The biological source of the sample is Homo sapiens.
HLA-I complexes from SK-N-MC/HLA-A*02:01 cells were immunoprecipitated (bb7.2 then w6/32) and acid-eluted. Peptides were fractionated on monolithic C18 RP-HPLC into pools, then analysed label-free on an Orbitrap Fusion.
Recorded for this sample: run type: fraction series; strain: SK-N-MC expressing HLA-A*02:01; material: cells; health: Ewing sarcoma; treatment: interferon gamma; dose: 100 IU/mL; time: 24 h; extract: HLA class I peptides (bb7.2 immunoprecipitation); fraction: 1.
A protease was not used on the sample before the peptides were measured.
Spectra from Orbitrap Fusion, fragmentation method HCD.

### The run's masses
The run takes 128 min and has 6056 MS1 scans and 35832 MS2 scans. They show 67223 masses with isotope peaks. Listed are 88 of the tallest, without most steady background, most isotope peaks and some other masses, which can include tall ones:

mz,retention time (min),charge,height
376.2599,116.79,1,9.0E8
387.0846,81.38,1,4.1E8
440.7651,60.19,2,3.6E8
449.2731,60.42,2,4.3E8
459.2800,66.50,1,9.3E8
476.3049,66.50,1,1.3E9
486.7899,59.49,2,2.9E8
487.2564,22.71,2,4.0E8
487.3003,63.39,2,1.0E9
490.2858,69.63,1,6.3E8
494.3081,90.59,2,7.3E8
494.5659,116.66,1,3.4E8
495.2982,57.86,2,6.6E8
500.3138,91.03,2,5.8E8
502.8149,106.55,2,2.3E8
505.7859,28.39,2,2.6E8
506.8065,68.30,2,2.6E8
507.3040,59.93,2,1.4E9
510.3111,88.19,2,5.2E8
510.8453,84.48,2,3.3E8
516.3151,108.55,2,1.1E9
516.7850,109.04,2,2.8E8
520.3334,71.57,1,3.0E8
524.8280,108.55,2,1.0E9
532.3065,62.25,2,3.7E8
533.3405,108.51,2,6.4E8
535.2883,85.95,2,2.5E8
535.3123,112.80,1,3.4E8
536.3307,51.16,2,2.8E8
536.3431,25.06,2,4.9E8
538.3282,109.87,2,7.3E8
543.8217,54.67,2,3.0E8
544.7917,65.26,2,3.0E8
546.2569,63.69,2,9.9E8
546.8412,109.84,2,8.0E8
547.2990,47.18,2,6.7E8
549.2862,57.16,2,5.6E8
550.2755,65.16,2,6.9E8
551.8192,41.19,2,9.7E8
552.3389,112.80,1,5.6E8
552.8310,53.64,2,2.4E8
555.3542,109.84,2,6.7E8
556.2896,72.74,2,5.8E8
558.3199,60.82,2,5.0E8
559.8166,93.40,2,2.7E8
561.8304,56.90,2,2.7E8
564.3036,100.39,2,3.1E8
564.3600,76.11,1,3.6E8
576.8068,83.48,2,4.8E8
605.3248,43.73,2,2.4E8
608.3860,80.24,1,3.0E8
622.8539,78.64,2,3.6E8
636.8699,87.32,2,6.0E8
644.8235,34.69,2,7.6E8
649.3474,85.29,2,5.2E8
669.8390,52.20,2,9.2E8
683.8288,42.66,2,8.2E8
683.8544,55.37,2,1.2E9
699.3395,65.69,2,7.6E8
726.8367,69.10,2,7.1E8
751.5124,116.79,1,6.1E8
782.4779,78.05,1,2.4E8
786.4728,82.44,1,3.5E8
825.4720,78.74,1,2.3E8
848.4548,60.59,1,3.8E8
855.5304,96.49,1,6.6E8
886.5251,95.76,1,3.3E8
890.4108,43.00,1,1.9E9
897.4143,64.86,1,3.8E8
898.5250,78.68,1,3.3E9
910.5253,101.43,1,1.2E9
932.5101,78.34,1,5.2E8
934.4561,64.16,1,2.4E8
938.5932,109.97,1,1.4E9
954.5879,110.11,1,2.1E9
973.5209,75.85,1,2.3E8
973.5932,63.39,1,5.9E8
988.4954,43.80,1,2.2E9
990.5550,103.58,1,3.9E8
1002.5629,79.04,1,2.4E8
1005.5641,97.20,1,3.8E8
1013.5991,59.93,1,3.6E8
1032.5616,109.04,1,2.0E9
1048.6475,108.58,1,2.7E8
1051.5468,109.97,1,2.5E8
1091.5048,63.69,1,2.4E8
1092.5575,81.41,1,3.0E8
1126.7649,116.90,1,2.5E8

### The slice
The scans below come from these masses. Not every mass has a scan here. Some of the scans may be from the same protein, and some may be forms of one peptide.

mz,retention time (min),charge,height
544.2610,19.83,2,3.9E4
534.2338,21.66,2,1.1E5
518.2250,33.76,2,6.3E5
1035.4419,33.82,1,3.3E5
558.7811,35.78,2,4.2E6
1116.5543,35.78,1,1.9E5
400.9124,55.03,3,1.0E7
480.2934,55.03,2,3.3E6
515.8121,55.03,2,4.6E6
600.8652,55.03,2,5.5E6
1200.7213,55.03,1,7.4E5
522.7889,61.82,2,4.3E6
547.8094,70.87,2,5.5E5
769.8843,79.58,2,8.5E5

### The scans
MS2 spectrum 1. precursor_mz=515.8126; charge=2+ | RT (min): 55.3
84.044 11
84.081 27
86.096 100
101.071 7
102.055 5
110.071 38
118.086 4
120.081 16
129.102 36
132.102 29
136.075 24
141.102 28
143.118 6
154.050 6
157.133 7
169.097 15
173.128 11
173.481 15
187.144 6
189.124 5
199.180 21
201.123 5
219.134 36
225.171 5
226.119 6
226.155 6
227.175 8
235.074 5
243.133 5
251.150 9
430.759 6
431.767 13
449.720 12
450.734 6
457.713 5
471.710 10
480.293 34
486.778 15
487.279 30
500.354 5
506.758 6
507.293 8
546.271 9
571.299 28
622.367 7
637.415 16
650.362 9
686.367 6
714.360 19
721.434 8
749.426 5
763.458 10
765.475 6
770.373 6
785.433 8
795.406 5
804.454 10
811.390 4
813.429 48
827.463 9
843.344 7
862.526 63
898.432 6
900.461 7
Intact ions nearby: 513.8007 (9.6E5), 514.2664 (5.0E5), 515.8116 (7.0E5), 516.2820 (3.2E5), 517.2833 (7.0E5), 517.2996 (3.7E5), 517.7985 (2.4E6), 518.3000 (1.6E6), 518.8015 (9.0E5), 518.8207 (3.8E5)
Fragment matches:
- 84.044: imm. Q-NH3
- 86.096: imm. L/I
- 101.071: imm. Q
- 110.071: imm. H
- 118.086: y1
- 141.102: a2
- 169.097: b2
- 431.767: y7++
- 480.293: y8++
- 500.354: y4
- 507.293: parent-NH3++
- 637.415: y5
- 765.475: y6
- 862.526: y7
Peptide: APPQHLIRV (0.99)
From: Cellular tumor antigen p53 (TP53, P04637)

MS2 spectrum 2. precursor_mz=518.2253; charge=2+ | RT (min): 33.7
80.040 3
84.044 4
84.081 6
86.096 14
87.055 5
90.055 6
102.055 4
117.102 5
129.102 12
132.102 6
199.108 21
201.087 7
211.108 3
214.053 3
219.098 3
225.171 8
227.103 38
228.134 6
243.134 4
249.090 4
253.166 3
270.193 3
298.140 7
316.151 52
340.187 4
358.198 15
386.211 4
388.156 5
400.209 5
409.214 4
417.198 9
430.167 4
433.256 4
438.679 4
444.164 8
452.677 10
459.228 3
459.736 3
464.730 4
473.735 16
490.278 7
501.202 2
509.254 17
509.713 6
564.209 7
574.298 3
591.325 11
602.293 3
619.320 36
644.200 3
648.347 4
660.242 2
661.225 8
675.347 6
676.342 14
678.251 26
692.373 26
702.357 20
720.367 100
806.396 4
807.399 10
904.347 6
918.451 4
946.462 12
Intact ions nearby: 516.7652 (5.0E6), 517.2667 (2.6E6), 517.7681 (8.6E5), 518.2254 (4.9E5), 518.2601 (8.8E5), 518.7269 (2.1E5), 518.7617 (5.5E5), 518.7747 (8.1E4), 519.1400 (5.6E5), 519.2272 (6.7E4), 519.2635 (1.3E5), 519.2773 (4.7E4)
Fragment matches:
- 84.044: imm. E-H2O
- 86.096: imm. L/I
- 87.055: imm. N
- 102.055: imm. E
- 132.102: y1
- 243.134: y2-H2O
- 249.090: b2
- 340.187: y3-H2O
- 358.198: y3
- 509.713: parent-NH3++
- 564.209: b5
- 660.242: b6-H2O
- 661.225: b6-NH3
- 678.251: b6
- 904.347: b8
Peptide: TM[Oxidation]SNNNPEL (0.99)
From: Anaphase-promoting complex subunit 7 (ANAPC7, Q9UJX3)
Probably co-isolated: RIYGETPEA, 2+, precursor 518.26. Ions: y1 90.055, y2 219.098, b2 270.193, y3 316.151, y4 417.198, b3 433.256, b4 490.278, b5 619.320, b6 720.367, b8 946.462

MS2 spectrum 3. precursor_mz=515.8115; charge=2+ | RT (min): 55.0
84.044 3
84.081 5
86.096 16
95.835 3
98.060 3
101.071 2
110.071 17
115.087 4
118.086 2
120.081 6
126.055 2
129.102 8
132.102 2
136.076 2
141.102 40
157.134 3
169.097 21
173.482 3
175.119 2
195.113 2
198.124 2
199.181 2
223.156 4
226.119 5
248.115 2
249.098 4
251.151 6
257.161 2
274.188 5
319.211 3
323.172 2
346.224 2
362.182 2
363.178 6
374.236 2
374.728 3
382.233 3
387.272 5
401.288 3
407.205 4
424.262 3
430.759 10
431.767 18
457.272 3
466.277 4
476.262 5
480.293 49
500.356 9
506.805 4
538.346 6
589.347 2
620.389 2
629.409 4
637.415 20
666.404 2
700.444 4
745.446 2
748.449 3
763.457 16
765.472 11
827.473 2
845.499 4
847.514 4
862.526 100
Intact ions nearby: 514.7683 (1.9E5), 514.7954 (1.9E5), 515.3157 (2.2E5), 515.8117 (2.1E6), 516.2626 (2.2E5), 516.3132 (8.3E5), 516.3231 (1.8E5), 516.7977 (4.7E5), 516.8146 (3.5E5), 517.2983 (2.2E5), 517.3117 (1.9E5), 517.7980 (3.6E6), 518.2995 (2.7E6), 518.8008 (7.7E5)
Same precursor as scan 1 and at about the same time. The peaks in common include that scan's b2, y1, y4, y5, y6, y7, y7++ and y8++.
Fragment matches:
- 84.044: imm. Q-NH3
- 86.096: imm. L/I
- 101.071: imm. Q
- 110.071: imm. H
- 118.086: y1
- 141.102: a2
- 169.097: b2
- 195.113: int(PP)
- 198.124: int(PQ-CO)
- 223.156: int(HL-CO)
- 226.119: int(PQ)
- 251.151: int(HL)
- 257.161: y2-NH3
- 274.188: y2
- 319.211: y5++
- 323.172: int(PPQ)
- 363.178: int(PQH)
- 374.728: y6-NH3++
- 387.272: y3
- 431.767: y7++
- 457.272: b8++
- 476.262: int(PQHL)
- 480.293: y8++
- 500.356: y4
- 506.805: parent-H2O++
- 589.347: int(PQHLI)
- 620.389: y5-NH3
- 637.415: y5
- 745.446: int(PQHLIR)
- 748.449: y6-NH3
- 765.472: y6
- 845.499: y7-NH3
- 862.526: y7
Peptide: APPQHLIRV (0.99)
From: Cellular tumor antigen p53 (TP53, P04637)

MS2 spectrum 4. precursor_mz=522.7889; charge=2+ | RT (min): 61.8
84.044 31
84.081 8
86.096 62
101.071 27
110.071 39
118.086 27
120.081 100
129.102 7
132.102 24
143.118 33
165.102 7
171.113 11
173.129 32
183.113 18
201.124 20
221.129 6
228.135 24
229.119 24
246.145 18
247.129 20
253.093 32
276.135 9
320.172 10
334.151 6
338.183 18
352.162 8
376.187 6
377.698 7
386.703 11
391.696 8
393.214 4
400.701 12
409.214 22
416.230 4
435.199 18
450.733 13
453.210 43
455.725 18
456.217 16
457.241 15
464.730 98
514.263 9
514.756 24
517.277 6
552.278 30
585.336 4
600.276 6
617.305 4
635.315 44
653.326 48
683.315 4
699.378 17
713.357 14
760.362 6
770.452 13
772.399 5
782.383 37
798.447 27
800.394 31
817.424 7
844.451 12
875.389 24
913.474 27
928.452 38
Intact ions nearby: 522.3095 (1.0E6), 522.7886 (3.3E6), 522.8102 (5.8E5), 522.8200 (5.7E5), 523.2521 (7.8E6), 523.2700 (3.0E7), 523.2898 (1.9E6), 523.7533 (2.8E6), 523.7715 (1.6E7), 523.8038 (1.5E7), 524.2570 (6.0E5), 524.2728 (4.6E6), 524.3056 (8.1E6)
Fragment matches:
- 86.096: imm. L/I
- 132.102: y1
- 173.129: a2
- 183.113: b2-H2O
- 201.124: b2
- 229.119: y2-H2O
- 247.129: y2
- 457.241: b8++
- 585.336: b5
- 699.378: b6
- 713.357: y6-H2O
- 770.452: a7
- 798.447: b7
- 844.451: y7
- 913.474: b8
Peptide: SLLRDNVDL (0.99)
From: Anaphase-promoting complex subunit 7 (ANAPC7, Q9UJX3)
Probably co-isolated: SIHDVTFQV, 2+, precursor 523.27. Ions: y1 118.086, y2 246.145, b3 338.183, y3 393.214, b4 453.210, b5 552.278, b6 653.326, b7 800.394, b8 928.452

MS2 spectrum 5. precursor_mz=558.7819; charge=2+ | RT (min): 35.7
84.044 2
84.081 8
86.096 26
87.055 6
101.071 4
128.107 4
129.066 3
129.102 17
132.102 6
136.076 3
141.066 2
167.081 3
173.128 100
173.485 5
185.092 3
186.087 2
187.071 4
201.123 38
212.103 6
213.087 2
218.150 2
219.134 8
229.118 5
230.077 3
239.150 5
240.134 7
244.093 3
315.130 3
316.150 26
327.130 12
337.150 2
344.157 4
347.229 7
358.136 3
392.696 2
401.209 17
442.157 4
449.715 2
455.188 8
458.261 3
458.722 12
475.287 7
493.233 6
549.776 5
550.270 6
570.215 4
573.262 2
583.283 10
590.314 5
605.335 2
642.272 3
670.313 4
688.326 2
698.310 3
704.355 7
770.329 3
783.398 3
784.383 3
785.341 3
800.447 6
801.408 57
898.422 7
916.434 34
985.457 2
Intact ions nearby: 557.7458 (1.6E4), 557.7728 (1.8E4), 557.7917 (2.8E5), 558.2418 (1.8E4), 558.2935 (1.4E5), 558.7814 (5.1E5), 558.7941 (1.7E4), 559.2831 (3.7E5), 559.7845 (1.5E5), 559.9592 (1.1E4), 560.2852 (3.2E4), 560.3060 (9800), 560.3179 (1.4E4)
Fragment matches:
- 84.044: imm. Q-NH3
- 84.081: imm. K-NH3
- 86.096: imm. L/I
- 87.055: imm. N
- 101.071: imm. Q
- 132.102: y1
- 173.128: a2
- 185.092: int(DP-CO)
- 201.123: b2
- 212.103: int(PN)
- 213.087: int(DP)
- 219.134: y2
- 229.118: int(LD)
- 230.077: int(ND)
- 244.093: int(DQ)
- 316.150: b3
- 327.130: int(DPN)
- 347.229: y3
- 358.136: int(NDQ)
- 392.696: y7-NH3++
- 401.209: y7++
- 442.157: int(DPND)
- 449.715: b8++
- 455.188: int(PNDQ)
- 458.261: y4-NH3
- 458.722: y8++
- 475.287: y4
- 493.233: b9++
- 549.776: parent-H2O++
- 550.270: parent-NH3++
- 583.283: int(PNDQK)
- 590.314: y5
- 642.272: b6
- 670.313: int(PNDQKS)
- 704.355: y6
- 770.329: b7
- 783.398: y7-H2O
- 784.383: y7-NH3
- 801.408: y7
- 898.422: b8
- 916.434: y8
- 985.457: b9
Peptide: SLDPNDQKSL (0.99)
From: Anaphase-promoting complex subunit 7 (ANAPC7, Q9UJX3)

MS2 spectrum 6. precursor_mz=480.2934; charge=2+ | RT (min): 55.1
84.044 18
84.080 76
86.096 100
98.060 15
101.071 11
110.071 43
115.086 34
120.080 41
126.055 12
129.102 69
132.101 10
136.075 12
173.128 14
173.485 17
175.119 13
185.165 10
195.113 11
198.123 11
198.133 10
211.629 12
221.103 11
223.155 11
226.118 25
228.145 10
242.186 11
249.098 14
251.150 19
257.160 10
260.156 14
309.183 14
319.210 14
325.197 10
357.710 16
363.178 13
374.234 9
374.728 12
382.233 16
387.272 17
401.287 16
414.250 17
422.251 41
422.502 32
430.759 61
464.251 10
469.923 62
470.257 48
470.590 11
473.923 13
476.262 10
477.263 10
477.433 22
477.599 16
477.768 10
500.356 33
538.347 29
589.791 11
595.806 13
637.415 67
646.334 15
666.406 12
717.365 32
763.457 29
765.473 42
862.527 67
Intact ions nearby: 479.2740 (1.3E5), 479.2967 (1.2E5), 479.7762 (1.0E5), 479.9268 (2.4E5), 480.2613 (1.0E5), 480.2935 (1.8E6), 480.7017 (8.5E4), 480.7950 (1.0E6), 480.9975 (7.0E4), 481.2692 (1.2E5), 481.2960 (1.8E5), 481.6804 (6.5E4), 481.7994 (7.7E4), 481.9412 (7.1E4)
Against scan 3, this peptide measures about 71.04 Da lighter. Recurring here: that scan's y3, y4, y5, y5++, y6 and y7.
Fragment matches:
- 84.044: imm. Q-NH3
- 86.096: imm. L/I
- 101.071: imm. Q
- 110.071: imm. H
- 195.113: b2
- 257.160: y2-NH3
- 319.210: y5++
- 363.178: int(PQH)
- 374.728: y6-NH3++
- 387.272: y3
- 476.262: int(PQHL)
- 500.356: y4
- 637.415: y5
- 765.473: y6
- 862.527: y7
Peptide: PPQHLIRV (0.99)
From: Cellular tumor antigen p53 (TP53, P04637)

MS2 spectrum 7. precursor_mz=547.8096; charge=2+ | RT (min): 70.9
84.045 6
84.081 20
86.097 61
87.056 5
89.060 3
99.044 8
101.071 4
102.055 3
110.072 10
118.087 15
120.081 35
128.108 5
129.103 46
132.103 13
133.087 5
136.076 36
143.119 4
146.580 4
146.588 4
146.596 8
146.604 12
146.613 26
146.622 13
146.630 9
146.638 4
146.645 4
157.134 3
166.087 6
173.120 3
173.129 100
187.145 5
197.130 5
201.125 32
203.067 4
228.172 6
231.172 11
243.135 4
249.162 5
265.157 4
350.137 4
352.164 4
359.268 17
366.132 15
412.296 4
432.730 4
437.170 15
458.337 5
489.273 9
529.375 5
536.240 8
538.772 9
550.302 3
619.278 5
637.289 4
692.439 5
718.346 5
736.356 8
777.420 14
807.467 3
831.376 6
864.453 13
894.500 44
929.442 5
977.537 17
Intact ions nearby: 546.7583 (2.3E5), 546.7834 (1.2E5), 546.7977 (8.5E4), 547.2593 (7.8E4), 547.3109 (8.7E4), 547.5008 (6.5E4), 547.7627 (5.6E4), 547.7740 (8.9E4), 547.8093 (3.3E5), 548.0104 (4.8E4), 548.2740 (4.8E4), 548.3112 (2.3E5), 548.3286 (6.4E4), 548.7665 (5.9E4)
Fragment matches:
- 84.081: imm. K-NH3
- 86.097: imm. L/I
- 118.087: y1
- 136.076: imm. Y
- 173.129: a2
- 201.125: b2
- 203.067: int(SD)
- 228.172: int(VK)
- 231.172: y2
- 350.137: int(DYA)
- 359.268: y3
- 366.132: int(SDY)
- 412.296: int(AVKI)
- 432.730: b8++
- 437.170: int(SDYA)
- 458.337: y4
- 489.273: b9++
- 529.375: y5
- 619.278: b6-H2O
- 637.289: b6
- 692.439: y6
- 718.346: b7-H2O
- 736.356: b7
- 807.467: y7
- 864.453: b8
- 894.500: y8
- 977.537: b9
Peptide: SISDYAVKIV (0.99)
From: Protein arginine N-methyltransferase 1 (PRMT1, Q99873)

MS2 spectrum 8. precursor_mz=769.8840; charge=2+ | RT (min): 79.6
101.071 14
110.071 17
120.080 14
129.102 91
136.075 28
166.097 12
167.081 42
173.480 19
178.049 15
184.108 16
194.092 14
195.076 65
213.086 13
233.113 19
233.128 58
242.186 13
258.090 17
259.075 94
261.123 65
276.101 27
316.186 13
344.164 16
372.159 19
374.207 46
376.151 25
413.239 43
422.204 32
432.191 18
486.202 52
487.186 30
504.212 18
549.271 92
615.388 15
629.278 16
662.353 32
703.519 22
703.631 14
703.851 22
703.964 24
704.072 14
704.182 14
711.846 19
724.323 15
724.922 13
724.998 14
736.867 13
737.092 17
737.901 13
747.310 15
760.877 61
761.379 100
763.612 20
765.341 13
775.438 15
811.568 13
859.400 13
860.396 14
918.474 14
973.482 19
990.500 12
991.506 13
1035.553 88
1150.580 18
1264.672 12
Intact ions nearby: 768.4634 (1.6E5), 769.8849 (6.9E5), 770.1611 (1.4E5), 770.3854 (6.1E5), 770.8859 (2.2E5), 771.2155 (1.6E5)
Fragment matches:
- 101.071: a1
- 136.075: imm. Y
- 213.086: int(DP)
- 233.113: y2
- 233.128: int(PY-CO)
- 242.186: int(IK)
- 258.090: b2-H2O
- 259.075: b2-NH3
- 261.123: int(PY)
- 276.101: b2
- 372.159: b3-NH3
- 374.207: int(PYL)
- 376.151: int(M[Oxidation]LD)
- 432.191: int(KGMD)
- 486.202: b4-H2O
- 487.186: b4-NH3
- 504.212: b4
- 549.271: y5
- 615.388: int(PYLIK)
- 662.353: y6
- 760.877: parent-H2O++
- 761.379: parent-H2O++ M+1
- 775.438: y7
- 859.400: b7-H2O
- 860.396: b7-H2O M+1
- 990.500: b8
- 991.506: b8 M+1
- 1035.553: y9
- 1150.580: y10
Peptide: QM[Oxidation]LDPYLIKGMDV (0.99)
From: Anaphase-promoting complex subunit 7 (ANAPC7, Q9UJX3)

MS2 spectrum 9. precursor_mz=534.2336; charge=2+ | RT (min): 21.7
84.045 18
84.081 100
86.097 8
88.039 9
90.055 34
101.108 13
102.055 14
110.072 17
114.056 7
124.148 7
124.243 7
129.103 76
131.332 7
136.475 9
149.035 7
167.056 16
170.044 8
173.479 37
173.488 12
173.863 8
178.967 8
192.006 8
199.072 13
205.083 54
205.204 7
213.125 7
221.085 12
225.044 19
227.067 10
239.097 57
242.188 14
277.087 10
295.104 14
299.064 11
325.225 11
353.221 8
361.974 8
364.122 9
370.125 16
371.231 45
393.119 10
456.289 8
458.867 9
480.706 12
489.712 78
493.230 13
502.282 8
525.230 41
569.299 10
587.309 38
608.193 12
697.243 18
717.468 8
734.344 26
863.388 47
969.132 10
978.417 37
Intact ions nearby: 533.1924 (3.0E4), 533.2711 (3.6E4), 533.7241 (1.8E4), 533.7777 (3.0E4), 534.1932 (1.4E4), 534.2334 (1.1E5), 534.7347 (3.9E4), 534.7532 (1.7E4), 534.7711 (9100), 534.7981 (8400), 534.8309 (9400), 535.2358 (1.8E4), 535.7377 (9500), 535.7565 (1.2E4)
Fragment matches:
- 84.045: imm. E-H2O
- 84.081: imm. K-NH3
- 86.097: imm. L/I
- 88.039: imm. D
- 90.055: y1
- 101.108: a1
- 102.055: imm. E
- 205.083: y2
- 242.188: b2
- 277.087: int(EM[Oxidation])
- 353.221: b3-H2O
- 364.122: int(SEM[Oxidation])
- 371.231: b3
- 480.706: b8-H2O++
- 489.712: b8++
- 525.230: parent-H2O++
- 569.299: b5-H2O
- 587.309: b5
- 697.243: y6
- 734.344: b6
- 863.388: b7
- 978.417: b8
Peptide: KLESEM[Oxidation]EDA (0.99)
From: Splicing factor, proline- and glutamine-rich (SFPQ, P23246)

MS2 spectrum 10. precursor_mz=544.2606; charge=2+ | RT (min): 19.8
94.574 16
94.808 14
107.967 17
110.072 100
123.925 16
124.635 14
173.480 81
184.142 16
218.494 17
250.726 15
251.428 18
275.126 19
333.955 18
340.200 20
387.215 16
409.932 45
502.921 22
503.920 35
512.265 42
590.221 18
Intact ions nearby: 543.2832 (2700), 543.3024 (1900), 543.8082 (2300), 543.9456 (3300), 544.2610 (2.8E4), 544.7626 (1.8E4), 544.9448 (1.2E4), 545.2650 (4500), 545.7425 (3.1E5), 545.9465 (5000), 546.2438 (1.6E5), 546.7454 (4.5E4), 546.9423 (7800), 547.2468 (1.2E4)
Fragment matches: nothing assigned
Peptide: none found

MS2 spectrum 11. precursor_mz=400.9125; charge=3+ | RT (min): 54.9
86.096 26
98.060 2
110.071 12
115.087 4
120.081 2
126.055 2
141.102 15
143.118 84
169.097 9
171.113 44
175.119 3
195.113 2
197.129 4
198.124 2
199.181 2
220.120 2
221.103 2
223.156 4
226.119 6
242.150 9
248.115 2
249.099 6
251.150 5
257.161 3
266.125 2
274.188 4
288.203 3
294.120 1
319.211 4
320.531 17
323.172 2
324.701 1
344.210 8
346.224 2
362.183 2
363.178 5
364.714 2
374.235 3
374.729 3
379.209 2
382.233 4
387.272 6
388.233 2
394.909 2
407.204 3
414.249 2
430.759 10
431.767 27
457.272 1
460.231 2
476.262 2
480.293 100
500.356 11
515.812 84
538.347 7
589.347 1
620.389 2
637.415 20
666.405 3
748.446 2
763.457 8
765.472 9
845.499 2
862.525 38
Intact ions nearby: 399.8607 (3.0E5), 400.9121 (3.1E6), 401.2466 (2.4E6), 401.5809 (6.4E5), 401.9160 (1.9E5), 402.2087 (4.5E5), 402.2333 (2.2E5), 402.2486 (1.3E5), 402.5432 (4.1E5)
Compared with scan 1, the neutral mass is about 170.11 Da heavier. The peaks in common include that scan's y4, y5, y6, y7, y7++ and y8++.
Fragment matches:
- 86.096: imm. L/I
- 110.071: imm. H
- 141.102: int(AP-CO)
- 143.118: a2
- 169.097: int(AP)
- 171.113: b2
- 195.113: int(PP)
- 198.124: int(PQ-CO)
- 223.156: int(HL-CO)
- 226.119: int(PQ)
- 242.150: b3
- 251.150: int(HL)
- 257.161: y2-NH3
- 266.125: int(QH)
- 274.188: y2
- 319.211: y5++
- 320.531: y8+++
- 323.172: int(PPQ)
- 344.210: y9+++
- 363.178: int(PQH)
- 374.729: y6-NH3++
- 379.209: int(QHL)
- 387.272: y3
- 394.909: parent-H2O+++
- 431.767: y7++
- 460.231: int(PPQH)
- 476.262: int(PQHL)
- 480.293: y8++
- 500.356: y4
- 515.812: y9++
- 589.347: int(PQHLI)
- 620.389: y5-NH3
- 637.415: y5
- 748.446: y6-NH3
- 765.472: y6
- 845.499: y7-NH3
- 862.525: y7
Peptide: GLAPPQHLIRV (0.99)
From: Cellular tumor antigen p53 (TP53, P04637)

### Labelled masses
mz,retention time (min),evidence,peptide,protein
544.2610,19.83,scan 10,not assigned,-
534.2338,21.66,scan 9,KLESEM[Oxidation]EDA,SFPQ
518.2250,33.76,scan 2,TM[Oxidation]SNNNPEL,ANAPC7
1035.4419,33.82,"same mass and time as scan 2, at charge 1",TM[Oxidation]SNNNPEL,ANAPC7
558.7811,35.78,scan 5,SLDPNDQKSL,ANAPC7
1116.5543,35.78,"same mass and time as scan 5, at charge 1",SLDPNDQKSL,ANAPC7
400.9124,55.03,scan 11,GLAPPQHLIRV,TP53
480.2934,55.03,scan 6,PPQHLIRV,TP53
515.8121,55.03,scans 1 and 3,APPQHLIRV,TP53
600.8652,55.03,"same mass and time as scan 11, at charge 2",GLAPPQHLIRV,TP53
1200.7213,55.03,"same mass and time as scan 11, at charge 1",GLAPPQHLIRV,TP53
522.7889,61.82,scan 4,SLLRDNVDL,ANAPC7
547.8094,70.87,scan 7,SISDYAVKIV,PRMT1
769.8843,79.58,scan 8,QM[Oxidation]LDPYLIKGMDV,ANAPC7

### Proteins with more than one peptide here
- Scans 1, 3, 6 and 11: 3 peptides of Cellular tumor antigen p53 (TP53, P04637). These scans cover residues 187-197 of its 393 residues.
- Scans 2, 4, 5 and 8: 4 peptides of Anaphase-promoting complex subunit 7 (ANAPC7, Q9UJX3). These scans cover residues 28-36, 231-239, 264-276 and 503-512 of its 565 residues.